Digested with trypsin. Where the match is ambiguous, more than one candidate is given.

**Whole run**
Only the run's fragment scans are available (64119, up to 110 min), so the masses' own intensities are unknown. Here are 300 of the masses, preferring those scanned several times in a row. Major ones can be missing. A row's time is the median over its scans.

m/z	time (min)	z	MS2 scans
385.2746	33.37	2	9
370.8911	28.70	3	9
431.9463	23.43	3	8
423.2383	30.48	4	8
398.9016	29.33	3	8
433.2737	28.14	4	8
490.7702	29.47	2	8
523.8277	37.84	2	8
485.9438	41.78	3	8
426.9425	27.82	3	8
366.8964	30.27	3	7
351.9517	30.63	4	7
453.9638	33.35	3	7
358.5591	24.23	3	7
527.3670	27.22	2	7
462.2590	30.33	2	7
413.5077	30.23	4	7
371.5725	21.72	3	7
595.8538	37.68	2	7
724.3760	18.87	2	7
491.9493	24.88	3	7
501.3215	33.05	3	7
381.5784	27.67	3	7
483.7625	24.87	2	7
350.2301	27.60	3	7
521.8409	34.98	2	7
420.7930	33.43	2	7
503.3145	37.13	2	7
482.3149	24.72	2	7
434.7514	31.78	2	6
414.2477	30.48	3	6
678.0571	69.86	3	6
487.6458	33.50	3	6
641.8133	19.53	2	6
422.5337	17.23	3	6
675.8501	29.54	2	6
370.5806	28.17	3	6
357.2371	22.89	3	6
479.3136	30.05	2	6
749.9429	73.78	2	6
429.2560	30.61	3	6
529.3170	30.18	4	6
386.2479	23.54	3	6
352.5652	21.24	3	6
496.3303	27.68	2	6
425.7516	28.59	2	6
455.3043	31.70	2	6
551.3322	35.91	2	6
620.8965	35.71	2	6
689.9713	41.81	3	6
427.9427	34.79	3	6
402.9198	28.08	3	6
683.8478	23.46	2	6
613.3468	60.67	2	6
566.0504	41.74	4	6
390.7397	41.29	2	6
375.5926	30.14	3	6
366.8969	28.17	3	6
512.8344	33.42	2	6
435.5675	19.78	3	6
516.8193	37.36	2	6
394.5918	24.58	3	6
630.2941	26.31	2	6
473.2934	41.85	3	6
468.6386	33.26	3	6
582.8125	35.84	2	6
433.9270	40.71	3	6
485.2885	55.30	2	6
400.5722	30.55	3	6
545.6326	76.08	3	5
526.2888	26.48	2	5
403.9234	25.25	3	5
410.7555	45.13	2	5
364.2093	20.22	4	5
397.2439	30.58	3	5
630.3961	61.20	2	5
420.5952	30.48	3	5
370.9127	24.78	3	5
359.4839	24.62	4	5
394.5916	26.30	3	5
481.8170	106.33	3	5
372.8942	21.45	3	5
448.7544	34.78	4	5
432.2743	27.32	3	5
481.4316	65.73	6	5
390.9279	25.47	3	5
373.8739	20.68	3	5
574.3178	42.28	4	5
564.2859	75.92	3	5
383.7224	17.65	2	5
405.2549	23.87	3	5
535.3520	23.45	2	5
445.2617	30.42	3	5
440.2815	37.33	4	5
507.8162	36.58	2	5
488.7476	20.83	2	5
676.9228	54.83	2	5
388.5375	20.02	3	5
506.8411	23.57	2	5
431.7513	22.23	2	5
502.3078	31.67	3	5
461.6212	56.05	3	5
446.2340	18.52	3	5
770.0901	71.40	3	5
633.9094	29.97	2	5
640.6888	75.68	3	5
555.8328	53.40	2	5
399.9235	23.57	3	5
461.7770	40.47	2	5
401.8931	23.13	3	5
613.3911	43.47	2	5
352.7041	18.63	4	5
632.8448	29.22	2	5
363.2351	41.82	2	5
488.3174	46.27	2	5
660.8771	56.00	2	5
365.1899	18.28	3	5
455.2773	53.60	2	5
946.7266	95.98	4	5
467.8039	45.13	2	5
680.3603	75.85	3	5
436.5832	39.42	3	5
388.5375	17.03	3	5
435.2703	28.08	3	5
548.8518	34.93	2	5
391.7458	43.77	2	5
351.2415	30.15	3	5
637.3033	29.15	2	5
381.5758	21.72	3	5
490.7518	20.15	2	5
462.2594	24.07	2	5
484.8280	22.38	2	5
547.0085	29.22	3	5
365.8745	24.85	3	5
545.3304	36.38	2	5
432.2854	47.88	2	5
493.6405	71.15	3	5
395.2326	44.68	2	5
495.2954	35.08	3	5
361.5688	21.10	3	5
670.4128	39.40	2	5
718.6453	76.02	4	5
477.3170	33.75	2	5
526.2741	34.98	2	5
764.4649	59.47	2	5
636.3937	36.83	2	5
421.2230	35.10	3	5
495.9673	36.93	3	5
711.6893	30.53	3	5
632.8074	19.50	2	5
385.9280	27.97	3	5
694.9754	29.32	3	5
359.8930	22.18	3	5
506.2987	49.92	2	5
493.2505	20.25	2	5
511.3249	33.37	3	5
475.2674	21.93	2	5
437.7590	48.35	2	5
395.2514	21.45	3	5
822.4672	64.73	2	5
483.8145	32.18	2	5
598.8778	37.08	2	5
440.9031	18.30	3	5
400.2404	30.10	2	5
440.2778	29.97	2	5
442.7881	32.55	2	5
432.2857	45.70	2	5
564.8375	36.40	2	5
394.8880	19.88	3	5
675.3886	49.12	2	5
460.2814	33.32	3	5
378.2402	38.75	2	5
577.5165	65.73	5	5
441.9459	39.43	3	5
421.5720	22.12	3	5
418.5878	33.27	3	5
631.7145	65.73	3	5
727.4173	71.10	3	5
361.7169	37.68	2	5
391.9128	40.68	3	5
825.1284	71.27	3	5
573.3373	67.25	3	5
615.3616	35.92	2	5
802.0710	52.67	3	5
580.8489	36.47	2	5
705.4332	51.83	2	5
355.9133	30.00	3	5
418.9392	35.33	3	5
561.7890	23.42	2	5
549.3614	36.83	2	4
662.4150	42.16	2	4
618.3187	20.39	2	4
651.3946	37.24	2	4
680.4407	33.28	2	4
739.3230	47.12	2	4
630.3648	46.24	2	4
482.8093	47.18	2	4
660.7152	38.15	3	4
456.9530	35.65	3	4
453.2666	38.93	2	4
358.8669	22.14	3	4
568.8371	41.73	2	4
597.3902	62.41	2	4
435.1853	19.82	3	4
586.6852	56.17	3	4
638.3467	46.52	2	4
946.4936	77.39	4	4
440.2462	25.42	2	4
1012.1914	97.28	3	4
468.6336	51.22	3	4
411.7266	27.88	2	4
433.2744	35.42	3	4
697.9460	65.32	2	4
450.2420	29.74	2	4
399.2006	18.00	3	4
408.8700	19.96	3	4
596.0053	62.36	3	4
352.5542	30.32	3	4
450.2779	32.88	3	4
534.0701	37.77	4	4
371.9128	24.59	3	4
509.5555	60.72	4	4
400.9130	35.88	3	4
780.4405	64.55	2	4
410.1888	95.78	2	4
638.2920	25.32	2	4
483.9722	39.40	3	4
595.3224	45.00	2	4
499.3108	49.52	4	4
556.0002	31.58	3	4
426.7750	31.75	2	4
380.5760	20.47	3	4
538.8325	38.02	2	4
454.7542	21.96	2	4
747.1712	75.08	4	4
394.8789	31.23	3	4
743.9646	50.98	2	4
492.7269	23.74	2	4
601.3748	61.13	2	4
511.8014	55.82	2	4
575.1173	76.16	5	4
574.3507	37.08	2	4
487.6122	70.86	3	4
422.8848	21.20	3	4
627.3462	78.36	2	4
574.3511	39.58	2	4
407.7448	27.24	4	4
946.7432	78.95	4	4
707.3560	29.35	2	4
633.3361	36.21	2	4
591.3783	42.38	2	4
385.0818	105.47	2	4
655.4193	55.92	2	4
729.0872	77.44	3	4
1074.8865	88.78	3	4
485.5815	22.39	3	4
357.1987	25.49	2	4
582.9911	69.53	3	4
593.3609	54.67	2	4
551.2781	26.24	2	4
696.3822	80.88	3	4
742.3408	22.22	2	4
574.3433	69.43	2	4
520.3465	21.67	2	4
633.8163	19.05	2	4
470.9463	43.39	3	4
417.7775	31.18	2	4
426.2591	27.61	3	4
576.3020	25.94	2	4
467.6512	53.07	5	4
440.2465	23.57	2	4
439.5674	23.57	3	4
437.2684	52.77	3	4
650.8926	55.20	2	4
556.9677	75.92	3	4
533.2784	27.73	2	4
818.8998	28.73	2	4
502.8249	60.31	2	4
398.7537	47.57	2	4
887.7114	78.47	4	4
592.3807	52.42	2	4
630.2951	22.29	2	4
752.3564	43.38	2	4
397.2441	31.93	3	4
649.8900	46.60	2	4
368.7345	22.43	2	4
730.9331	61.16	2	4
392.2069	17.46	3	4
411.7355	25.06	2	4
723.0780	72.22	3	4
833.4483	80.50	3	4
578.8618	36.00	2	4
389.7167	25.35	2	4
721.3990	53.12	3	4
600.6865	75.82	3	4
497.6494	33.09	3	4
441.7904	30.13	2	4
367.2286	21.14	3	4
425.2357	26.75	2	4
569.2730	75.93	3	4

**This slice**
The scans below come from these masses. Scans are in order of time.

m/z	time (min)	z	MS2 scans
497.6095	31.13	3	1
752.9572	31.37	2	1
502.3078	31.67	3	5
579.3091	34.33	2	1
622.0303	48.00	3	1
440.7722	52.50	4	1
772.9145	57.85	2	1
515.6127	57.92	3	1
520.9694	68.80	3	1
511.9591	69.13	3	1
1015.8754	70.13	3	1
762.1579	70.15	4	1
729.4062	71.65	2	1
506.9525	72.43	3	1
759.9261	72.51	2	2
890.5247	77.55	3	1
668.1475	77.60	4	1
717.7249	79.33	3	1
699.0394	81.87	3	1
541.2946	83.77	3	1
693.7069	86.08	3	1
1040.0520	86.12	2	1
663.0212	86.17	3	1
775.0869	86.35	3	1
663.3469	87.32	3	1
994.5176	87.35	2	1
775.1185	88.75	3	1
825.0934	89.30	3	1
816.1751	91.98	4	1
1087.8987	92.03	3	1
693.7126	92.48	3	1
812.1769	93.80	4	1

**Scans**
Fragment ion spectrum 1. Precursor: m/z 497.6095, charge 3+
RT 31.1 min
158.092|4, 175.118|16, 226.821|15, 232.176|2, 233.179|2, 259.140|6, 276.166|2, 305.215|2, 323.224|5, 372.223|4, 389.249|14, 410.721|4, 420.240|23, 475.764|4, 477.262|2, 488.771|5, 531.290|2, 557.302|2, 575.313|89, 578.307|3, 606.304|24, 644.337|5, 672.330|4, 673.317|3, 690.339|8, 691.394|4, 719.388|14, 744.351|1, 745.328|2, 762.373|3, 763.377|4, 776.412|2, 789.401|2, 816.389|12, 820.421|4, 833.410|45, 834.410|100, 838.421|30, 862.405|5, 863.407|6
Fragment matches: no assignments
Possible sequences: not identified

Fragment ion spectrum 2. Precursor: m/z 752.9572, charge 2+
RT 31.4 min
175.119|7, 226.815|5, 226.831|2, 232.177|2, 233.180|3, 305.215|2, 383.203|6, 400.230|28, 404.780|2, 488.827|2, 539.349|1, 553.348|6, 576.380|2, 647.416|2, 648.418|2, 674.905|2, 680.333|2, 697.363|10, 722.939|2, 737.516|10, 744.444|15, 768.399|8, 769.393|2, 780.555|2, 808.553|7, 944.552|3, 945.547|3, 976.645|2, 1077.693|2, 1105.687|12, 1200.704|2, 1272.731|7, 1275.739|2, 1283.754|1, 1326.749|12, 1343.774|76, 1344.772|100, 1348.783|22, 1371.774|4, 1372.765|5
Fragment matches:
| m/z | ion |
|---|---|
| 175.119 | y1 +R |
| 400.230 | y3 +PQ |
| 697.363 | y6 +PAE |
| 768.399 | y7 +A |
| 737.516 | b1 +(+304.21)-K(+304.21) |
| 808.553 | b2 +A |
| 976.645 | b4 +PA |
| 488.827 | b4++ |
| 1105.687 | b5 +E |
| 553.348 | b5++ |
| 383.203 | y3-NH3 |
| 680.333 | y6-NH3 |
| 780.555 | a2 |
| 1077.693 | a5 |
| 744.444 | parent-NH3++ |
| 305.215 | intact tag |
Possible sequences:
1. (+304.21)-K(+304.21)APAEPQR (high)

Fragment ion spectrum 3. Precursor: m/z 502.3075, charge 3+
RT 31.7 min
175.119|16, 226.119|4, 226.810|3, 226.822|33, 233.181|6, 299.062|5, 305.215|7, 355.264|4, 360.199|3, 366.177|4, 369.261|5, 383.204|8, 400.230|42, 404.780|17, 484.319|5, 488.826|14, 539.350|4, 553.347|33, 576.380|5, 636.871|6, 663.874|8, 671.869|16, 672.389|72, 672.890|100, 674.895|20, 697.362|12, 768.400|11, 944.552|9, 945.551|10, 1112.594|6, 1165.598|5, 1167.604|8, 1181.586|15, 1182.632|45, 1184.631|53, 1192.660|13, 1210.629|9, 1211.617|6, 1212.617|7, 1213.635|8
Same neutral mass as scan 2, at another charge and at about the same time. Recurring here: scan 2's b4++, b5++, y1, y3, y6 and y7.
Fragment matches:
| m/z | ion |
|---|---|
| 175.119 | y1 +R |
| 400.230 | y3 +PQ |
| 697.362 | y6 +PAE |
| 768.400 | y7 +A |
| 369.261 | b1++ +(+304.21)-K(+304.21) |
| 404.780 | b2++ +A |
| 488.826 | b4++ +PA |
| 553.347 | b5++ +E |
| 383.204 | y3-NH3 |
| 305.215 | intact tag |
Possible sequences:
1. (+304.21)-K(+304.21)APAEPQR (high)

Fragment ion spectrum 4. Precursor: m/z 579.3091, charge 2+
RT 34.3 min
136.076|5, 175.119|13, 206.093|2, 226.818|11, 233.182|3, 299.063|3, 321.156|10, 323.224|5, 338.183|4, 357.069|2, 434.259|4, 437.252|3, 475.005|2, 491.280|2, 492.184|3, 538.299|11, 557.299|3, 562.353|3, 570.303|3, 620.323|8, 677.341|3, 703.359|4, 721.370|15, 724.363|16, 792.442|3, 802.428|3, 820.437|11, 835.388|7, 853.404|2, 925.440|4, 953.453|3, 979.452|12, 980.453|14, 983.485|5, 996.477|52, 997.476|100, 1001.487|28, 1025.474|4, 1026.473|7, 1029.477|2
Fragment matches:
| m/z | ion |
|---|---|
| 175.119 | y1 +R |
| 338.183 | y2 +Y |
| 437.252 | y3 +V |
| 538.299 | y4 +T |
| 724.363 | y6 +GE |
| 434.259 | b1 +(+304.21)-E |
| 491.280 | b2 +G |
| 620.323 | b3 +E |
| 721.370 | b4 +T |
| 820.437 | b5 +V |
| 321.156 | y2-NH3 |
| 703.359 | b4-H2O |
| 802.428 | b5-H2O |
| 792.442 | a5 |
| 570.303 | parent-H2O++ |
| 136.076 | imm. Y |
Possible sequences:
1. (+304.21)-EGETVYR (high)

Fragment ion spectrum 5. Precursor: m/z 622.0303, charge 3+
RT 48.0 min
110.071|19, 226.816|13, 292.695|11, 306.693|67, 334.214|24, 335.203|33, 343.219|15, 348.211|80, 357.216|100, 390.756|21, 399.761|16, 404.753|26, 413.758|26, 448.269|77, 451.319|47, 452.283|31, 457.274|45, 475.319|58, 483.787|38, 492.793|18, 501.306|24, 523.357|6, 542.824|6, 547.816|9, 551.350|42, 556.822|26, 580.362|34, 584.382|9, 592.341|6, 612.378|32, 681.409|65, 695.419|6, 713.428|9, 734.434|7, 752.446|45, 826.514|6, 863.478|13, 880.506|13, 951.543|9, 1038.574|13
Fragment matches:
| m/z | ion |
|---|---|
| 451.319 | y1 +K(+304.21) |
| 580.362 | y2 +E |
| 681.409 | y3 +T |
| 752.446 | y4 +A |
| 880.506 | y5 +Q |
| 951.543 | y6 +A |
| 1038.574 | y7 +S |
| 475.319 | b2 +(+304.21)-GI |
| 612.378 | b3 +H |
| 306.693 | b3++ |
| 713.428 | b4 +T |
| 357.216 | b4++ |
| 826.514 | b5 +L |
| 413.758 | b5++ |
| 457.274 | b6++ +S |
| 492.793 | b7++ +A |
| 556.822 | b8++ +Q |
| 592.341 | b9++ +A |
| 734.434 | y4-H2O |
| 863.478 | y5-NH3 |
| 695.419 | b4-H2O |
| 348.211 | b4-H2O++ |
| 404.753 | b5-H2O++ |
| 448.269 | b6-H2O++ |
| 483.787 | b7-H2O++ |
| 547.816 | b8-H2O++ |
| 584.382 | a3 |
| 110.071 | imm. H |
Possible sequences:
1. (+304.21)-GIHTLSAQATEK(+304.21) (high)

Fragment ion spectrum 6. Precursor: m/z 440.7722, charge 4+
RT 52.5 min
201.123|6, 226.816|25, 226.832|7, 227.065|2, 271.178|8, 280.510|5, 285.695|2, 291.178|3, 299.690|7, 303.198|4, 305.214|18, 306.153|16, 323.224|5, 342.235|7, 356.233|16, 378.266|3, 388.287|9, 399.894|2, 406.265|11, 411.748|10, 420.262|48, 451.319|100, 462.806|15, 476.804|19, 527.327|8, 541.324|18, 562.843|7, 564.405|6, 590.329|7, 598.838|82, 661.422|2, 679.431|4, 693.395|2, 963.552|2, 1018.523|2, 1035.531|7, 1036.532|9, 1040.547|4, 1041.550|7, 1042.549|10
Fragment matches:
| m/z | ion |
|---|---|
| 451.319 | y1 +K(+304.21) |
| 564.405 | y2 +L |
| 679.431 | y3 +D |
| 299.690 | b2++ +(+304.21)-RH |
| 356.233 | b3++ +I |
| 420.262 | b4++ +Q |
| 280.510 | b4+++ |
| 476.804 | b5++ +L |
| 541.324 | b6++ +E |
| 598.838 | b7++ +D |
| 661.422 | y3-H2O |
| 291.178 | b2-NH3++ |
| 411.748 | b4-NH3++ |
| 590.329 | b7-NH3++ |
| 305.214 | intact tag |
Possible sequences:
1. (+304.21)-RHIQLEDLK(+304.21) (high)

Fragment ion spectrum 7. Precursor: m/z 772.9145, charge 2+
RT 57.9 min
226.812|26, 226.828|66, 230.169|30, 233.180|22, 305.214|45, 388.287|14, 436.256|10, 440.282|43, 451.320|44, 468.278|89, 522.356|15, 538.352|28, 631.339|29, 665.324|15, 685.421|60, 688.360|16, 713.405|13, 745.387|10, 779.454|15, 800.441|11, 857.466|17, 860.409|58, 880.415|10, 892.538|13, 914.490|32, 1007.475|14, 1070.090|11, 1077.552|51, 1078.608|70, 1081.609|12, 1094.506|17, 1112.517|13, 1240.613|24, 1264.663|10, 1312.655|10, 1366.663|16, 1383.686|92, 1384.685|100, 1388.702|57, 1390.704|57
Fragment matches:
| m/z | ion |
|---|---|
| 451.320 | y1 +K(+304.21) |
| 538.352 | y2 +S |
| 685.421 | y3 +F |
| 800.441 | y4 +D |
| 857.466 | y5 +G |
| 914.490 | y6 +G |
| 1077.552 | y7 +Y |
| 468.278 | b1 +(+304.21)-Y |
| 631.339 | b2 +Y |
| 688.360 | b3 +G |
| 745.387 | b4 +G |
| 860.409 | b5 +D |
| 1007.475 | b6 +F |
| 1094.506 | b7 +S |
| 440.282 | a1 |
| 305.214 | intact tag |
Possible sequences:
1. (+304.21)-YYGGDFSK(+304.21) (high)

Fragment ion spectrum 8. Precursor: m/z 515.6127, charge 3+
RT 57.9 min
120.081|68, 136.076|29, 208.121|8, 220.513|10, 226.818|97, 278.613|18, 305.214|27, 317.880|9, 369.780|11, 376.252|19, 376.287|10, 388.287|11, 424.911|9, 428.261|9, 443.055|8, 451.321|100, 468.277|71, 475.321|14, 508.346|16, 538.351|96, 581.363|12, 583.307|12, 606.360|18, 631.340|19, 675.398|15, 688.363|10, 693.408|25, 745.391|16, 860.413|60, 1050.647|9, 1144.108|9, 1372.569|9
Same neutral mass as scan 7, in a different charge state and at about the same time. Recurring here: that scan's b1, b2, b3, b4, b5, y1 and y2.
Fragment matches:
| m/z | ion |
|---|---|
| 451.321 | y1 +K(+304.21) |
| 538.351 | y2 +S |
| 468.277 | b1 +(+304.21)-Y |
| 631.340 | b2 +Y |
| 688.363 | b3 +G |
| 745.391 | b4 +G |
| 860.413 | b5 +D |
| 120.081 | imm. F |
| 136.076 | imm. Y |
| 305.214 | intact tag |
Possible sequences:
1. (+304.21)-YYGGDFSK(+304.21) (high)

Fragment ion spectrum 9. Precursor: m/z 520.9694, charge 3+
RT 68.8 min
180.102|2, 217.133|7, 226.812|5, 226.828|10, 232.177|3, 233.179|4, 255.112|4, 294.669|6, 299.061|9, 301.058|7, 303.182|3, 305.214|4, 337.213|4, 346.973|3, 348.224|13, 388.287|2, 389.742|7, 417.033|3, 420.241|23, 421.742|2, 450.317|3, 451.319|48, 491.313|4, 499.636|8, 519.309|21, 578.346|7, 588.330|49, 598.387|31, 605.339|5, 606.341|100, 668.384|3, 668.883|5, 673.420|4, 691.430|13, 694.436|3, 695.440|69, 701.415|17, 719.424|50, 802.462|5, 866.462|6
Fragment matches:
| m/z | ion |
|---|---|
| 451.319 | y1 +K(+304.21) |
| 598.387 | y2 +F |
| 695.440 | y3 +P |
| 348.224 | y3++ |
| 421.742 | y4++ +M(+15.99) |
| 420.241 | b1 +(+304.21)-D |
| 519.309 | b2 +V |
| 606.341 | b3 +S |
| 719.424 | b4 +I |
| 866.462 | b5 +M(+15.99) |
| 389.742 | y4-CH4SO++ |
| 588.330 | b3-H2O |
| 701.415 | b4-H2O |
| 802.462 | b5-CH4SO |
| 491.313 | a2 |
| 578.346 | a3 |
| 691.430 | a4 |
| 499.636 | parent-CH4SO+++ |
| 305.214 | intact tag |
Possible sequences:
1. (+304.21)-DVSIM(+15.99)PFK(+304.21) (high)

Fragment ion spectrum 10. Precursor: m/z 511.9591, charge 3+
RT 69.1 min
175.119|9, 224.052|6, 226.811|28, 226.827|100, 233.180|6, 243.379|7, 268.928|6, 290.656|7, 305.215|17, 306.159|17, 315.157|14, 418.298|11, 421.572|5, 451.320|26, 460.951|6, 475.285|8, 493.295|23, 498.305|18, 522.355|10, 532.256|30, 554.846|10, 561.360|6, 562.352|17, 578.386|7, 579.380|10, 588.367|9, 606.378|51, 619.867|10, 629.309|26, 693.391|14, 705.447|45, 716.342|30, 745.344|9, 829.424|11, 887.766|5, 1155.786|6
Fragment matches:
| m/z | ion |
|---|---|
| 175.119 | y1 +R |
| 306.159 | y2 +M |
| 532.256 | y4 +PE |
| 629.309 | y5 +P |
| 315.157 | y5++ |
| 716.342 | y6 +S |
| 829.424 | y7 +I |
| 493.295 | b2 +(+304.21)-TS |
| 606.378 | b3 +L |
| 705.447 | b4 +V |
| 475.285 | b2-H2O |
| 588.367 | b3-H2O |
| 578.386 | a3 |
| 305.215 | intact tag |
Possible sequences:
1. (+304.21)-TSLVISPPEMR (high)

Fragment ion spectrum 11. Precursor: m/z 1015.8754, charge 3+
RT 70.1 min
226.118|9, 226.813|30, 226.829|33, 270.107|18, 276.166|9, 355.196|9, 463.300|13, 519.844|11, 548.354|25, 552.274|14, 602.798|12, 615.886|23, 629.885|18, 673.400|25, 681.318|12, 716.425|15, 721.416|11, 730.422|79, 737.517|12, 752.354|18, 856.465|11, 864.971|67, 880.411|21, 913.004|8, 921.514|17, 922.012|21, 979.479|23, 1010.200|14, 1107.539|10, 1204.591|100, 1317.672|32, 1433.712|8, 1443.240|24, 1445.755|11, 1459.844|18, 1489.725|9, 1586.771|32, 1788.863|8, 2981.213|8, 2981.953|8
Fragment matches:
| m/z | ion |
|---|---|
| 276.166 | y2 +TR |
| 552.274 | y4 +FE |
| 681.318 | y5 +E |
| 752.354 | y6 +A |
| 880.411 | y7 +Q |
| 979.479 | y8 +V |
| 1107.539 | y9 +Q |
| 1204.591 | y10 +P |
| 602.798 | y10++ |
| 1317.672 | y11 +L |
| 1489.725 | y13 +GD |
| 1586.771 | y14 +P |
| 737.517 | b1 +(+304.21)-K(+304.21) |
| 463.300 | b3++ +TS |
| 519.844 | b4++ +L |
| 548.354 | b5++ +G |
| 629.885 | b6++ +Y |
| 673.400 | b7++ +S |
| 1459.844 | b8 +N |
| 730.422 | b8++ |
| 864.971 | b11++ +PGD |
| 921.514 | b12++ +L |
| 721.416 | b8-H2O++ |
| 856.465 | b11-NH3++ |
| 913.004 | b12-NH3++ |
| 1010.200 | parent-NH3+++ |
| 226.118 | internal-PQ |
| 270.107 | internal-PGD |
| 922.012 | b12++ 13C |
Possible sequences:
1. (+304.21)-K(+304.21)TSLGYSNPGDLPQVQAEFETR (high)

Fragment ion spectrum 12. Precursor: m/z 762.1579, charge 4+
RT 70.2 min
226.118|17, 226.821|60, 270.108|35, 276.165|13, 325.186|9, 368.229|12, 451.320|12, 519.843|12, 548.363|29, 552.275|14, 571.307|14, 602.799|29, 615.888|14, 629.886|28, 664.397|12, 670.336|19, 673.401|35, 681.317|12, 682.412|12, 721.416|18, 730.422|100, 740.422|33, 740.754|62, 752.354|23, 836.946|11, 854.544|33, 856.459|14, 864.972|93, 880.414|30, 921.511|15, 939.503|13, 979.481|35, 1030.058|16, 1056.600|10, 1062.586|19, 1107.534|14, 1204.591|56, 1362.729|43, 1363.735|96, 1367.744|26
The same neutral mass as scan 11, in a different charge state and at about the same time. Shared peaks include scan 11's y4, y5, y6, y7, y8, y9, y10 and y10++.
Fragment matches:
| m/z | ion |
|---|---|
| 276.165 | y2 +TR |
| 552.275 | y4 +FE |
| 681.317 | y5 +E |
| 752.354 | y6 +A |
| 880.414 | y7 +Q |
| 979.481 | y8 +V |
| 1107.534 | y9 +Q |
| 1204.591 | y10 +P |
| 602.799 | y10++ |
| 519.843 | b4++ |
| 629.886 | b6++ +GY |
| 673.401 | b7++ +S |
| 730.422 | b8++ +N |
| 864.972 | b11++ +PGD |
| 921.511 | b12++ +L |
| 664.397 | b7-H2O++ |
| 721.416 | b8-H2O++ |
| 856.459 | b11-NH3++ |
| 226.118 | internal-PQ |
| 270.108 | internal-PGD |
| 325.186 | internal-PQV |
Possible sequences:
1. (+304.21)-K(+304.21)TSLGYSNPGDLPQVQAEFETR (high)
Probable co-eluting peptide: (+304.21)-YSDVGLVTPLR/2 at m/z 762.44, with b3 670.336, y8 854.544, b6 939.503, y10 1056.600

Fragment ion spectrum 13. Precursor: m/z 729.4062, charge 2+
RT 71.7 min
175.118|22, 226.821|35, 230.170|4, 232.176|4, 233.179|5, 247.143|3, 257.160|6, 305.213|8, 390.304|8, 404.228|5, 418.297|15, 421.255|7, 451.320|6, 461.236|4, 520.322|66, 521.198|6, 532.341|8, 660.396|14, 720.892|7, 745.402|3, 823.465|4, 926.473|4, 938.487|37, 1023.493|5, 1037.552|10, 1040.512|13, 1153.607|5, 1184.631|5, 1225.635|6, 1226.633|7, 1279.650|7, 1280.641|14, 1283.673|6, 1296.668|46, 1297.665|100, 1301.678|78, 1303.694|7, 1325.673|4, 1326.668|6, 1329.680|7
Fragment matches:
| m/z | ion |
|---|---|
| 175.118 | y1 +R |
| 421.255 | y3 +FV |
| 520.322 | y4 +V |
| 926.473 | y7 +QYD |
| 1040.512 | y8 +N |
| 418.297 | b1 +(+304.21)-L |
| 532.341 | b2 +N |
| 660.396 | b3 +Q |
| 823.465 | b4 +Y |
| 938.487 | b5 +D |
| 1037.552 | b6 +V |
| 1184.631 | b7 +F |
| 1283.673 | b8 +V |
| 257.160 | y2-NH3 |
| 404.228 | y3-NH3 |
| 1023.493 | y8-NH3 |
| 390.304 | a1 |
| 720.892 | parent-NH3++ |
| 461.236 | internal-DVFV |
| 521.198 | internal-NQYD |
| 305.213 | intact tag |
Possible sequences:
1. (+304.21)-LNQYDVFVR (high)

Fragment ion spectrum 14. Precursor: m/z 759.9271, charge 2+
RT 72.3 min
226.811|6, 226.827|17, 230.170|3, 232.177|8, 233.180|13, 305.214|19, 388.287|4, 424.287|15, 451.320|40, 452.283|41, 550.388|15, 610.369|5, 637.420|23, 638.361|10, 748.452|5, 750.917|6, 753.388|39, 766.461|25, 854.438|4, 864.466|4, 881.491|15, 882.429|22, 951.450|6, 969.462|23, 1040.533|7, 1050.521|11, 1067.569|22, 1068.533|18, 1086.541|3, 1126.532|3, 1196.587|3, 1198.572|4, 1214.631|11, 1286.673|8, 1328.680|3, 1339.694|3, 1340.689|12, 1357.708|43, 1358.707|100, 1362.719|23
Fragment matches:
| m/z | ion |
|---|---|
| 451.320 | y1 +K(+304.21) |
| 550.388 | y2 +V |
| 637.420 | y3 +S |
| 766.461 | y4 +E |
| 881.491 | y5 +D |
| 1067.569 | y6 +W |
| 452.283 | b1 +(+304.21)-F |
| 638.361 | b2 +W |
| 753.388 | b3 +D |
| 882.429 | b4 +E |
| 969.462 | b5 +S |
| 1068.533 | b6 +V |
| 748.452 | y4-H2O |
| 864.466 | y5-NH3 |
| 951.450 | b5-H2O |
| 1050.521 | b6-H2O |
| 424.287 | a1 |
| 610.369 | a2 |
| 854.438 | a4 |
| 1040.533 | a6 |
| 750.917 | parent-H2O++ |
| 305.214 | intact tag |
Possible sequences:
1. (+304.21)-FWDESVK(+304.21) (high)

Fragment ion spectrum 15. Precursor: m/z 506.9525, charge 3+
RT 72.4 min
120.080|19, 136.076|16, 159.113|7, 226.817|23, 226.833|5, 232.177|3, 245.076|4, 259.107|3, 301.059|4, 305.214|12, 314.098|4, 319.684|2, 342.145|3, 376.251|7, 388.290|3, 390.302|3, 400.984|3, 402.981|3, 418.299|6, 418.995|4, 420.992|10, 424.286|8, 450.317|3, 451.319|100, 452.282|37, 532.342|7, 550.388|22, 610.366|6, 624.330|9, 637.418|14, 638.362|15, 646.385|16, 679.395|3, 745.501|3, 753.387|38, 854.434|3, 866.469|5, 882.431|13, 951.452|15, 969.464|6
The same neutral mass as scan 14, in a different charge state and at about the same time. Recurring here: scan 14's b1, b2, b3, b4, b5, y1, y2 and y3.
Fragment matches:
| m/z | ion |
|---|---|
| 451.319 | y1 +K(+304.21) |
| 550.388 | y2 +V |
| 637.418 | y3 +S |
| 452.282 | b1 +(+304.21)-F |
| 638.362 | b2 +W |
| 753.387 | b3 +D |
| 882.431 | b4 +E |
| 969.464 | b5 +S |
| 951.452 | b5-H2O |
| 424.286 | a1 |
| 610.366 | a2 |
| 854.434 | a4 |
| 245.076 | internal-DE |
| 120.080 | imm. F |
| 305.214 | intact tag |
Possible sequences:
1. (+304.21)-FWDESVK(+304.21) (high)

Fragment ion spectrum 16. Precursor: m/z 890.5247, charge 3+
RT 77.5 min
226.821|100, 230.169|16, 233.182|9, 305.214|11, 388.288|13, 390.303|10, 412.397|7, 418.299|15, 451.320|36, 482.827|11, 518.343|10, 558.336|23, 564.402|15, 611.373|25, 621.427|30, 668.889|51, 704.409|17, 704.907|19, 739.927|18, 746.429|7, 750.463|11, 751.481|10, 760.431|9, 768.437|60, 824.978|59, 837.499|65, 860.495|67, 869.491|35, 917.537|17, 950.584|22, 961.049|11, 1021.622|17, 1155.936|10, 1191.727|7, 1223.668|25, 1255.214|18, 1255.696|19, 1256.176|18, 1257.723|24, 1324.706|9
Fragment matches:
| m/z | ion |
|---|---|
| 451.320 | y1 +K(+304.21) |
| 564.402 | y2 +L |
| 621.427 | y3 +G |
| 750.463 | y4 +E |
| 837.499 | y5 +S |
| 950.584 | y6 +I |
| 1021.622 | y7 +A |
| 1191.727 | y9 +GL |
| 418.299 | b1 +(+304.21)-I |
| 482.827 | b3++ +NK(+304.21) |
| 518.343 | b4++ +A |
| 611.373 | b6++ +AD |
| 668.889 | b7++ +D |
| 704.409 | b8++ +A |
| 739.927 | b9++ +A |
| 768.437 | b10++ +G |
| 824.978 | b11++ +L |
| 860.495 | b12++ +A |
| 390.303 | a1 |
| 305.214 | intact tag |
| 704.907 | b8++ 13C |
Possible sequences:
1. (+304.21)-INK(+304.21)AADDAAGLAISEGLK(+304.21) (high)

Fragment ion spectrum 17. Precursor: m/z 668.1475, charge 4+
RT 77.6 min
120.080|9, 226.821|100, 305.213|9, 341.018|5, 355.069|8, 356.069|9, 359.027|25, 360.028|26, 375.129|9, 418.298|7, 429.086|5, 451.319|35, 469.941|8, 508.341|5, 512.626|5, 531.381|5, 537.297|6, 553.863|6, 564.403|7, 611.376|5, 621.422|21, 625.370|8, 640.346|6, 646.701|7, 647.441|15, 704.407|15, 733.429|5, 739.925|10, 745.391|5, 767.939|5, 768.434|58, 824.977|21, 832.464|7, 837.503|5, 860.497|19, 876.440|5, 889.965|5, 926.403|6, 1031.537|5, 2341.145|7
The same neutral mass as scan 16, in a different charge state and at about the same time. Recurring here: scan 16's b9++, b10++, b11++, b12++, y1, y2, y3 and y5.
Fragment matches:
| m/z | ion |
|---|---|
| 451.319 | y1 +K(+304.21) |
| 564.403 | y2 +L |
| 621.422 | y3 +G |
| 837.503 | y5 +SE |
| 418.298 | b1 +(+304.21)-I |
| 553.863 | b5++ |
| 611.376 | b6++ +D |
| 704.407 | b8++ +DA |
| 739.925 | b9++ +A |
| 768.434 | b10++ +G |
| 824.977 | b11++ +L |
| 860.497 | b12++ +A |
| 305.213 | intact tag |
Possible sequences:
1. (+304.21)-INK(+304.21)AADDAAGLAISEGLK(+304.21) (high)

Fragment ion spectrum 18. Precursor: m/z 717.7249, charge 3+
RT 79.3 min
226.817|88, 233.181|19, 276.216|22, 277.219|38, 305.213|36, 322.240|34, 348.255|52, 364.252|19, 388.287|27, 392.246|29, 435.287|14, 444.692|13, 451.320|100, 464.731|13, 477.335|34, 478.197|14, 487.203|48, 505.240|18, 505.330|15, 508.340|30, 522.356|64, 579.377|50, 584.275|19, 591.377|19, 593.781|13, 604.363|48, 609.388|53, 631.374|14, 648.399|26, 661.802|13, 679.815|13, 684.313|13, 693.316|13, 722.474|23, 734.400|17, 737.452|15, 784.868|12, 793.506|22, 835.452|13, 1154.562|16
Fragment matches:
| m/z | ion |
|---|---|
| 451.320 | y1 +K(+304.21) |
| 508.340 | y2 +G |
| 579.377 | y3 +A |
| 737.452 | y5 +GT |
| 734.400 | b4 |
| 1154.562 | b8 |
| 305.213 | intact tag |
Possible sequences:
1. (+304.21)-VDSQFTGDIFGTAGK(+304.21) (fairly high)

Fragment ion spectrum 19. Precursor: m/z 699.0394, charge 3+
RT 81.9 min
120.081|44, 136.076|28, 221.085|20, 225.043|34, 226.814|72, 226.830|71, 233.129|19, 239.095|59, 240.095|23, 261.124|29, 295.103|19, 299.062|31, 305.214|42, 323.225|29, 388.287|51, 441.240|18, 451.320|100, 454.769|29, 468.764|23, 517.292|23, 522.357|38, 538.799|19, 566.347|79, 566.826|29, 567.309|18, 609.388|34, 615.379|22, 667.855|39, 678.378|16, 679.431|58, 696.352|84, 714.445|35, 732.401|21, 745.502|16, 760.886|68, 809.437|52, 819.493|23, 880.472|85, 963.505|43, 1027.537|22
Fragment matches:
| m/z | ion |
|---|---|
| 451.320 | y1 +K(+304.21) |
| 566.347 | y2 +D |
| 679.431 | y3 +L |
| 567.309 | b2 +(+304.21)-FD |
| 696.352 | b3 +E |
| 809.437 | b4 +I |
| 880.472 | b5 +A |
| 1027.537 | b6 +F |
| 819.493 | y5-CH4SO |
| 468.764 | y6-H2O++ |
| 120.081 | imm. F |
| 305.214 | intact tag |
Possible sequences:
1. (+304.21)-FDEIAFNAGM(+15.99)LDK(+304.21) (high)

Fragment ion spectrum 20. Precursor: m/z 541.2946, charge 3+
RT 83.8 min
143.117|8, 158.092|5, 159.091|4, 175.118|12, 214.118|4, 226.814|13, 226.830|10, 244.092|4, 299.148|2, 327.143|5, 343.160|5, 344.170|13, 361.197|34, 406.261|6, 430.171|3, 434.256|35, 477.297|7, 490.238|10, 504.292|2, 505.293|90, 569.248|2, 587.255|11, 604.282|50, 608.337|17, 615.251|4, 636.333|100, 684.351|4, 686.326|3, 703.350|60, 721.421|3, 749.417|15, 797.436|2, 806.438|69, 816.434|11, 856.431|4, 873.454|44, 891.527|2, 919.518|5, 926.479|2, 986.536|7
Fragment matches:
| m/z | ion |
|---|---|
| 175.118 | y1 +R |
| 361.197 | y2 +W |
| 490.238 | y3 +E |
| 604.282 | y4 +N |
| 703.350 | y5 +V |
| 816.434 | y6 +I |
| 873.454 | y7 +G |
| 986.536 | y8 +L |
| 434.256 | b1 +(+304.21)-E |
| 505.293 | b2 +A |
| 636.333 | b3 +M |
| 749.417 | b4 +L |
| 806.438 | b5 +G |
| 919.518 | b6 +I |
| 158.092 | y1-NH3 |
| 344.170 | y2-NH3 |
| 587.255 | y4-NH3 |
| 686.326 | y5-NH3 |
| 856.431 | y7-NH3 |
| 406.261 | a1 |
| 477.297 | a2 |
| 608.337 | a3 |
| 721.421 | a4 |
| 891.527 | a6 |
| 214.118 | internal-VN |
| 244.092 | internal-NE |
| 343.160 | internal-VNE |
| 430.171 | internal-NEW |
| 159.091 | imm. W |
Possible sequences:
1. (+304.21)-EAMLGIVNEWR (high)

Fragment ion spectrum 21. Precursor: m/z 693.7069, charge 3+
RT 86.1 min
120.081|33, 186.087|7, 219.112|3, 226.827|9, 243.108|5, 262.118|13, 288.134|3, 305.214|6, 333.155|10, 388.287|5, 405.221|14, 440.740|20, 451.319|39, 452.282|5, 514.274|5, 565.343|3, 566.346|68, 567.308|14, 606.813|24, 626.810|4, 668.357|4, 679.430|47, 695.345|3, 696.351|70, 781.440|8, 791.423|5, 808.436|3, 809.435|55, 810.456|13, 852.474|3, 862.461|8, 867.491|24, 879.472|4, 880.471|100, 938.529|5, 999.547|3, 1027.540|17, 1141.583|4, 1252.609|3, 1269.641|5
Relative to scan 19, this peptide measures about 16.00 Da lighter. Shared peaks include that scan's b2, b3, b4, b5, b6, y1, y2 and y3.
Fragment matches:
| m/z | ion |
|---|---|
| 451.319 | y1 +K(+304.21) |
| 566.346 | y2 +D |
| 679.430 | y3 +L |
| 867.491 | y5 +GM |
| 938.529 | y6 +A |
| 452.282 | b1 +(+304.21)-F |
| 567.308 | b2 +D |
| 696.351 | b3 +E |
| 809.435 | b4 +I |
| 880.471 | b5 +A |
| 1027.540 | b6 +F |
| 1141.583 | b7 +N |
| 1269.641 | b9 +AG |
| 791.423 | b4-H2O |
| 862.461 | b5-H2O |
| 1252.609 | b9-NH3 |
| 668.357 | a3 |
| 781.440 | a4 |
| 852.474 | a5 |
| 999.547 | a6 |
| 186.087 | internal-NA |
| 219.112 | internal-AF |
| 243.108 | internal-NAG |
| 262.118 | internal-FN |
| 333.155 | internal-AFN |
| 120.081 | imm. F |
| 305.214 | intact tag |
Possible sequences:
1. (+304.21)-FDEIAFNAGMLDK(+304.21) (high)

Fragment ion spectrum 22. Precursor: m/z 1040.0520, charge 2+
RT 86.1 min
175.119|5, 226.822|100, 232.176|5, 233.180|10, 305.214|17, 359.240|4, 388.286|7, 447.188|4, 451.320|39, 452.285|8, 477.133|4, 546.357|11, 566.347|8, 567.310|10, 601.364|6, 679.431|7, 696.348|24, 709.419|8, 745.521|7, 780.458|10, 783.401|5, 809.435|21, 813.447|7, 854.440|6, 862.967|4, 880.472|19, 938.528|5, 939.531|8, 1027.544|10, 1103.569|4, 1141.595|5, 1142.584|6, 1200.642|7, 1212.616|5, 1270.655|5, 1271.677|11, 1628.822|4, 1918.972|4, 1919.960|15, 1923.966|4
The same neutral mass as scan 21, in a different charge state and at about the same time. The peaks in common include that scan's b4, b5, b6, b7, y1, y2, y3 and y6.
Fragment matches:
| m/z | ion |
|---|---|
| 451.320 | y1 +K(+304.21) |
| 566.347 | y2 +D |
| 679.431 | y3 +L |
| 938.528 | y6 +AGM |
| 452.285 | b1 +(+304.21)-F |
| 567.310 | b2 +D |
| 696.348 | b3 +E |
| 809.435 | b4 +I |
| 880.472 | b5 +A |
| 1027.544 | b6 +F |
| 1141.595 | b7 +N |
| 1212.616 | b8 +A |
| 305.214 | intact tag |
Possible sequences:
1. (+304.21)-FDEIAFNAGMLDK(+304.21) (high)

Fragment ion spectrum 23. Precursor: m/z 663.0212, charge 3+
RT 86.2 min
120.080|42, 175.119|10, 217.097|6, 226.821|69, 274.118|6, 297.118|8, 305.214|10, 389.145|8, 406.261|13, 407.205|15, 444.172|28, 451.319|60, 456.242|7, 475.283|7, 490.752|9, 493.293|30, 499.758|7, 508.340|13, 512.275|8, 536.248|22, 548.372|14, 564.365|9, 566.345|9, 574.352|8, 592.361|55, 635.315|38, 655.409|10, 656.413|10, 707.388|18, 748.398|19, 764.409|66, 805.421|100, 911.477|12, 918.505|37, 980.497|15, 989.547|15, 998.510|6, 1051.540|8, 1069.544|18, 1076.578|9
Fragment matches:
| m/z | ion |
|---|---|
| 175.119 | y1 +R |
| 407.205 | y3 +MT |
| 536.248 | y4 +E |
| 635.315 | y5 +V |
| 748.398 | y6 +L |
| 805.421 | y7 +G |
| 918.505 | y8 +L |
| 989.547 | y9 +A |
| 1076.578 | y10 +S |
| 406.261 | b1 +(+304.21)-T |
| 493.293 | b2 +S |
| 592.361 | b3 +V |
| 707.388 | b4 +N(+0.98) |
| 764.409 | b5 +G |
| 911.477 | b6 +F |
| 998.510 | b7 +S |
| 1069.544 | b8 +A |
| 475.283 | b2-H2O |
| 574.352 | b3-H2O |
| 980.497 | b7-H2O |
| 1051.540 | b8-H2O |
| 564.365 | a3 |
| 120.080 | imm. F |
| 305.214 | intact tag |
Possible sequences:
1. (+304.21)-TSVN(+0.98)GFSALGLVEMTR (high)

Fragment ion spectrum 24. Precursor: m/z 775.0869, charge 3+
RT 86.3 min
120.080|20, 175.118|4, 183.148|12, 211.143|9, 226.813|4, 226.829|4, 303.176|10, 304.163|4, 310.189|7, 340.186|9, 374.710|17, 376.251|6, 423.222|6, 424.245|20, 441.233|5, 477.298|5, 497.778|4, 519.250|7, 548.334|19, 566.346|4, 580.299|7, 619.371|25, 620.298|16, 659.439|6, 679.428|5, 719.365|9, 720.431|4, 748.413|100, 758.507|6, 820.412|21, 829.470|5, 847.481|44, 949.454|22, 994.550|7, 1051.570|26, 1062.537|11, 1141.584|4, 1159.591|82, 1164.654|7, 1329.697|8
Fragment matches:
| m/z | ion |
|---|---|
| 175.118 | y1 +R |
| 303.176 | y2 +Q |
| 519.250 | y4 +SE |
| 620.298 | y5 +T |
| 719.365 | y6 +V |
| 820.412 | y7 +T |
| 949.454 | y8 +E |
| 1062.537 | y9 +L |
| 1159.591 | y10 +P |
| 580.299 | y10++ |
| 1329.697 | y12 +GL |
| 376.251 | b1 +(+304.21)-A |
| 477.298 | b2 +T |
| 548.334 | b3 +A |
| 619.371 | b4 +A |
| 748.413 | b5 +E |
| 847.481 | b6 +V |
| 994.550 | b7 +F |
| 1051.570 | b8 +G |
| 1164.654 | b9 +L |
| 1141.584 | y10-H2O |
| 829.470 | b6-H2O |
| 183.148 | internal-LP-CO |
| 211.143 | internal-LP |
| 304.163 | internal-VFG |
| 340.186 | internal-PLE |
| 441.233 | internal-PLET |
| 120.080 | imm. F |
Possible sequences:
1. (+304.21)-ATAAEVFGLPLETVTSEQR (high)

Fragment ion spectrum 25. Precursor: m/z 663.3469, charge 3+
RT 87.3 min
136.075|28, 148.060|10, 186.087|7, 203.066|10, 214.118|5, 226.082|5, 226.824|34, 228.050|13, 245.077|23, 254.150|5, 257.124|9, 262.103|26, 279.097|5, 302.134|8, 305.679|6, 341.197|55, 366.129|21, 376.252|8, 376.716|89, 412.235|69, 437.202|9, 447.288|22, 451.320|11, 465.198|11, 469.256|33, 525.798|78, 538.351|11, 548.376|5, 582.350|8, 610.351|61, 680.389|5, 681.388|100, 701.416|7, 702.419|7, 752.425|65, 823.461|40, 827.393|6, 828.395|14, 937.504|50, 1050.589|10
Fragment matches:
| m/z | ion |
|---|---|
| 148.060 | y1 +E |
| 262.103 | y2 +N |
| 376.252 | b1 +(+304.21)-A |
| 447.288 | b2 +A |
| 610.351 | b3 +Y |
| 681.388 | b4 +A |
| 752.425 | b5 +A |
| 823.461 | b6 +A |
| 937.504 | b7 +N |
| 1050.589 | b8 +L |
| 245.077 | y2-NH3 |
| 582.350 | a3 |
| 186.087 | internal-AN |
| 203.066 | internal-SD |
| 214.118 | internal-VN |
| 257.124 | internal-AAN |
| 279.097 | internal-DY |
| 302.134 | internal-VSD |
| 366.129 | internal-SDY |
| 465.198 | internal-VSDY |
| 136.075 | imm. Y |
Possible sequences:
1. (+304.21)-AAYAAANLLVSDYVNE (high)

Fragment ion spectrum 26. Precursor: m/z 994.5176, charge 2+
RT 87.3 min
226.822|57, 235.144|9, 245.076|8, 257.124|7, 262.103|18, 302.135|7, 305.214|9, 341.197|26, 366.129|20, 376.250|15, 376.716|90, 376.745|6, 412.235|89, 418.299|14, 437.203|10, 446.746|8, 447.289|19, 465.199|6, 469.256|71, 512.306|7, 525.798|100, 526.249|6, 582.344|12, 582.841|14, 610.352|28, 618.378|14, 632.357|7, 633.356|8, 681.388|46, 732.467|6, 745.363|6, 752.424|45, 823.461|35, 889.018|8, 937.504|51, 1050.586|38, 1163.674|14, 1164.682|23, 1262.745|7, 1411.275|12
Same neutral mass as scan 25, at another charge and at about the same time. The peaks in common include that scan's b2, b3, b4, b5, b6, b7, b8 and y2.
Fragment matches:
| m/z | ion |
|---|---|
| 262.103 | y2 +NE |
| 376.250 | b1 +(+304.21)-A |
| 447.289 | b2 +A |
| 610.352 | b3 +Y |
| 681.388 | b4 +A |
| 752.424 | b5 +A |
| 823.461 | b6 +A |
| 937.504 | b7 +N |
| 1050.586 | b8 +L |
| 1163.674 | b9 +L |
| 1262.745 | b10 +V |
| 245.076 | y2-NH3 |
| 257.124 | internal-AAN |
| 302.135 | internal-VSD |
| 366.129 | internal-SDY |
| 465.199 | internal-VSDY |
| 305.214 | intact tag |
Possible sequences:
1. (+304.21)-AAYAAANLLVSDYVNE (high)

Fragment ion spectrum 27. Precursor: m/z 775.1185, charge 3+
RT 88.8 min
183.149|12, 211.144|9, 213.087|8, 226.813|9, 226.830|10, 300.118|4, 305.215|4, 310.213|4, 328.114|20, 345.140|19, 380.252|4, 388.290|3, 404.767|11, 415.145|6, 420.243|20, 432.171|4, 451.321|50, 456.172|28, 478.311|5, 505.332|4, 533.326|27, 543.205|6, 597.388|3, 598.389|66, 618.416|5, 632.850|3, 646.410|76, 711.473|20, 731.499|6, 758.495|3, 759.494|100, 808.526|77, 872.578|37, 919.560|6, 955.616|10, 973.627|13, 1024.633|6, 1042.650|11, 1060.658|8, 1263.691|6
Fragment matches:
| m/z | ion |
|---|---|
| 451.321 | y1 +K(+304.21) |
| 598.389 | y2 +F |
| 711.473 | y3 +L |
| 808.526 | y4 +P |
| 404.767 | y4++ |
| 1263.691 | y8 |
| 420.243 | b1 +(+304.21)-D |
| 533.326 | b2 +I |
| 646.410 | b3 +L |
| 759.494 | b4 +L |
| 872.578 | b5 +I |
| 973.627 | b6 +T |
| 1060.658 | b7 +S |
| 919.560 | y5-NH3 |
| 955.616 | b6-H2O |
| 1042.650 | b7-H2O |
| 505.332 | a2 |
| 618.416 | a3 |
| 731.499 | a4 |
| 183.149 | internal-PL-CO |
| 211.144 | internal-PL |
| 213.087 | internal-PD |
| 300.118 | internal-SPD |
| 328.114 | internal-PDD |
| 415.145 | internal-SPDD |
| 456.172 | internal-PDDQ |
| 305.215 | intact tag |
Possible sequences:
1. (+304.21)-DILLITSPDDQPLFK(+304.21) (low)
2. (+304.21)-DILIITSPDDQPLFK(+304.21) (low)
These differ only by I and L, which have the same mass.

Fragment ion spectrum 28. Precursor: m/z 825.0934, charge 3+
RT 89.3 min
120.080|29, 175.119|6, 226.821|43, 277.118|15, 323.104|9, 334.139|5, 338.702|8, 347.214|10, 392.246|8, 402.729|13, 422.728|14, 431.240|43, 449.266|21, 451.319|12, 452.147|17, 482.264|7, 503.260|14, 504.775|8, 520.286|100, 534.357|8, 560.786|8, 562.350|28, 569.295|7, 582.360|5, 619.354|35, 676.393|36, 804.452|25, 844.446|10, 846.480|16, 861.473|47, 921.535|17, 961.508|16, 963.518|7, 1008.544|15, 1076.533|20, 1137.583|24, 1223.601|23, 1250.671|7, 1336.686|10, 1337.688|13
Fragment matches:
| m/z | ion |
|---|---|
| 175.119 | y1 +R |
| 520.286 | y4 +PTF |
| 619.354 | y5 +V |
| 846.480 | y7 +NI |
| 961.508 | y8 +D |
| 1076.533 | y9 +D |
| 1223.601 | y10 +F |
| 1336.686 | y11 +L |
| 392.246 | b1 +(+304.21)-S |
| 449.266 | b2 +G |
| 562.350 | b3 +L |
| 676.393 | b4 +N |
| 804.452 | b5 +Q |
| 861.473 | b6 +G |
| 1008.544 | b7 +F |
| 1137.583 | b8 +E |
| 1250.671 | b9 +L |
| 503.260 | y4-NH3 |
| 844.446 | b6-NH3 |
| 534.357 | a3 |
| 277.118 | internal-FE |
| 334.139 | internal-GFE |
| 120.080 | imm. F |
| 1337.688 | y11 13C |
Possible sequences:
1. (+304.21)-SGLNQGFELFDDNIVPTFR (high)

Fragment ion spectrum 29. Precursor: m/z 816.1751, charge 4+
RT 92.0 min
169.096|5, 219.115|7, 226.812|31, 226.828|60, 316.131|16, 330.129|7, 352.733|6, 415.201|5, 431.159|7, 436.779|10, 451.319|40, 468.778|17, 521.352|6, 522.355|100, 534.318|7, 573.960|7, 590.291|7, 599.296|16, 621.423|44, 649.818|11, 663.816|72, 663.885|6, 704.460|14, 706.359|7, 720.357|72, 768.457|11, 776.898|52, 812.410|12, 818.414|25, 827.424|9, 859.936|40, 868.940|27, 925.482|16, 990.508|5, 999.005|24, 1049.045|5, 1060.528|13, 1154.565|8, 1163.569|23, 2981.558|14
Fragment matches:
| m/z | ion |
|---|---|
| 451.319 | y1 +K(+304.21) |
| 522.355 | y2 +A |
| 621.423 | y3 +V |
| 768.457 | y4 +M(+15.99) |
| 468.778 | y6++ +PA |
| 534.318 | b3 +(+304.21)-SAA |
| 812.410 | b5 +YD |
| 1060.528 | b7 +FT |
| 599.296 | b8++ +H |
| 663.816 | b9++ +E |
| 720.357 | b10++ +L |
| 776.898 | b11++ +L |
| 827.424 | b12++ +T |
| 999.005 | b15++ +TLE |
| 1163.569 | b18++ +VDD |
| 704.460 | y4-CH4SO |
| 436.779 | y6-CH4SO++ |
| 590.291 | b8-H2O++ |
| 818.414 | b12-H2O++ |
| 868.940 | b13-H2O++ |
| 925.482 | b14-H2O++ |
| 1154.565 | b18-H2O++ |
| 169.096 | internal-PA |
| 316.131 | internal-PAM(+15.99) |
| 330.129 | internal-VDD |
| 415.201 | internal-PAM(+15.99)V |
| 431.159 | internal-DPAM(+15.99) |
Possible sequences:
1. (+304.21)-SAAYDFTHELLTTLEVDDPAM(+15.99)VAK(+304.21) (high)

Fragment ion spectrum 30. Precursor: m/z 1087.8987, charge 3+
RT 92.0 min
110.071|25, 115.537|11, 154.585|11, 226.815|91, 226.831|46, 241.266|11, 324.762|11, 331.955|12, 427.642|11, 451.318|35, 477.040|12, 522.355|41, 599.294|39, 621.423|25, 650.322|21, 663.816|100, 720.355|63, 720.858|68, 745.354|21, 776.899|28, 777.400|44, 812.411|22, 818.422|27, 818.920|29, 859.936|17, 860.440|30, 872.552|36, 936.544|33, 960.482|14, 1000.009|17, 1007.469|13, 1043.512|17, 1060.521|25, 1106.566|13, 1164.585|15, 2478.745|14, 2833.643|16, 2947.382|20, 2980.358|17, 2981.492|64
Same neutral mass as scan 29, in a different charge state and at about the same time. The peaks in common include that scan's b7, b8++, b9++, b10++, b11++, y1, y2 and y3.
Fragment matches:
| m/z | ion |
|---|---|
| 451.318 | y1 +K(+304.21) |
| 522.355 | y2 +A |
| 621.423 | y3 +V |
| 936.544 | y6 +PAM(+15.99) |
| 812.411 | b5 |
| 1060.521 | b7 +FT |
| 599.294 | b8++ +H |
| 663.816 | b9++ +E |
| 720.355 | b10++ +L |
| 776.899 | b11++ +L |
| 872.552 | y6-CH4SO |
| 818.422 | b12-H2O++ |
| 110.071 | imm. H |
| 720.858 | b10++ 13C |
| 777.400 | b11++ 13C |
| 818.920 | b12-H2O++ 13C |
Possible sequences:
1. (+304.21)-SAAYDFTHELLTTLEVDDPAM(+15.99)VAK(+304.21) (fairly high)

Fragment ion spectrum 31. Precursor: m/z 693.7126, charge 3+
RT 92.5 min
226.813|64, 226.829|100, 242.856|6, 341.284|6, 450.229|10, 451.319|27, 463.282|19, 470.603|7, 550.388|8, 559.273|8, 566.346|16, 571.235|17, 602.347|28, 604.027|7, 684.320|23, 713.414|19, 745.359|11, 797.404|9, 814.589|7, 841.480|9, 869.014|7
Fragment matches:
| m/z | ion |
|---|---|
| 451.319 | y1 +K(+304.21) |
| 566.346 | y2 +D |
| 713.414 | y3 +F |
| 841.480 | y4 +Q |
| 571.235 | b2 +(+304.21)-DC(+47.98) |
| 684.320 | b3 +L |
| 797.404 | b4 +L |
Possible sequences:
1. (+304.21)-DC(+47.98)LLIQLSQFDK(+304.21) (fairly high)

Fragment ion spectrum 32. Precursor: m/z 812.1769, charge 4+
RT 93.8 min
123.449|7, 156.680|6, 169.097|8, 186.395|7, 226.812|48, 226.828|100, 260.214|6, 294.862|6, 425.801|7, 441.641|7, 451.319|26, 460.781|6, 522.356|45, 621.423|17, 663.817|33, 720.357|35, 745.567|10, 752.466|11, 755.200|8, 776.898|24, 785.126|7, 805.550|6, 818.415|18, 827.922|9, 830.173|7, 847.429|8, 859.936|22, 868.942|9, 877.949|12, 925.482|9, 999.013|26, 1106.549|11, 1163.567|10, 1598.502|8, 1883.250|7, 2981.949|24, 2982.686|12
Relative to scan 29, the neutral mass is about 15.99 Da lighter. The peaks in common include that scan's b9++, b10++, b11++, b15++, b18++, y1, y2 and y3. Shifted by that mass, divided by the ion's charge: scan 29's y4 to 752.466, y6++ to 460.781.
Fragment matches:
| m/z | ion |
|---|---|
| 451.319 | y1 +K(+304.21) |
| 522.356 | y2 +A |
| 621.423 | y3 +V |
| 752.466 | y4 +M |
| 460.781 | y6++ +PA |
| 663.817 | b9++ |
| 720.357 | b10++ +L |
| 776.898 | b11++ +L |
| 877.949 | b13++ +TT |
| 999.013 | b15++ +LE |
| 1163.567 | b18++ +VDD |
| 818.415 | b12-H2O++ |
| 868.942 | b13-H2O++ |
| 925.482 | b14-H2O++ |
| 169.097 | internal-PA |
Possible sequences:
1. (+304.21)-SAAYDFTHELLTTLEVDDPAMVAK(+304.21) (fairly high)

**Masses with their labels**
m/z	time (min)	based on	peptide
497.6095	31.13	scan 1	no label
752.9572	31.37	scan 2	(+304.21)-K(+304.21)APAEPQR
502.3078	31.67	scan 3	(+304.21)-K(+304.21)APAEPQR
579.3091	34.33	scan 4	(+304.21)-EGETVYR
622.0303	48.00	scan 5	(+304.21)-GIHTLSAQATEK(+304.21)
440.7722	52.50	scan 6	(+304.21)-RHIQLEDLK(+304.21)
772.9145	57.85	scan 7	(+304.21)-YYGGDFSK(+304.21)
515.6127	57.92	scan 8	(+304.21)-YYGGDFSK(+304.21)
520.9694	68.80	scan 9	(+304.21)-DVSIM(+15.99)PFK(+304.21)
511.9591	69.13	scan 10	(+304.21)-TSLVISPPEMR
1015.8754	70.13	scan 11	(+304.21)-K(+304.21)TSLGYSNPGDLPQVQAEFETR
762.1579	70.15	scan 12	(+304.21)-K(+304.21)TSLGYSNPGDLPQVQAEFETR
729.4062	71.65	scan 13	(+304.21)-LNQYDVFVR
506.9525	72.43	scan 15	(+304.21)-FWDESVK(+304.21)
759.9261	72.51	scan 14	(+304.21)-FWDESVK(+304.21)
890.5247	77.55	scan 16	(+304.21)-INK(+304.21)AADDAAGLAISEGLK(+304.21)
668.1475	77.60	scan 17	(+304.21)-INK(+304.21)AADDAAGLAISEGLK(+304.21)
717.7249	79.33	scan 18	(+304.21)-VDSQFTGDIFGTAGK(+304.21)
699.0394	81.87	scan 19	(+304.21)-FDEIAFNAGM(+15.99)LDK(+304.21)
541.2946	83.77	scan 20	(+304.21)-EAMLGIVNEWR
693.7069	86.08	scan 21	(+304.21)-FDEIAFNAGMLDK(+304.21)
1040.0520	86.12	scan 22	(+304.21)-FDEIAFNAGMLDK(+304.21)
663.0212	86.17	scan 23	(+304.21)-TSVN(+0.98)GFSALGLVEMTR
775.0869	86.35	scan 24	(+304.21)-ATAAEVFGLPLETVTSEQR
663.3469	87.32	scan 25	(+304.21)-AAYAAANLLVSDYVNE
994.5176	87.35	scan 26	(+304.21)-AAYAAANLLVSDYVNE
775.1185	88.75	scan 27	(+304.21)-DILLITSPDDQPLFK(+304.21) (I or L uncertain)
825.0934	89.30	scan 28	(+304.21)-SGLNQGFELFDDNIVPTFR
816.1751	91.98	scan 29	(+304.21)-SAAYDFTHELLTTLEVDDPAM(+15.99)VAK(+304.21)
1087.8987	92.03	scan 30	(+304.21)-SAAYDFTHELLTTLEVDDPAM(+15.99)VAK(+304.21)
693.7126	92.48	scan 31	(+304.21)-DC(+47.98)LLIQLSQFDK(+304.21)
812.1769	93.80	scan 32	(+304.21)-SAAYDFTHELLTTLEVDDPAMVAK(+304.21)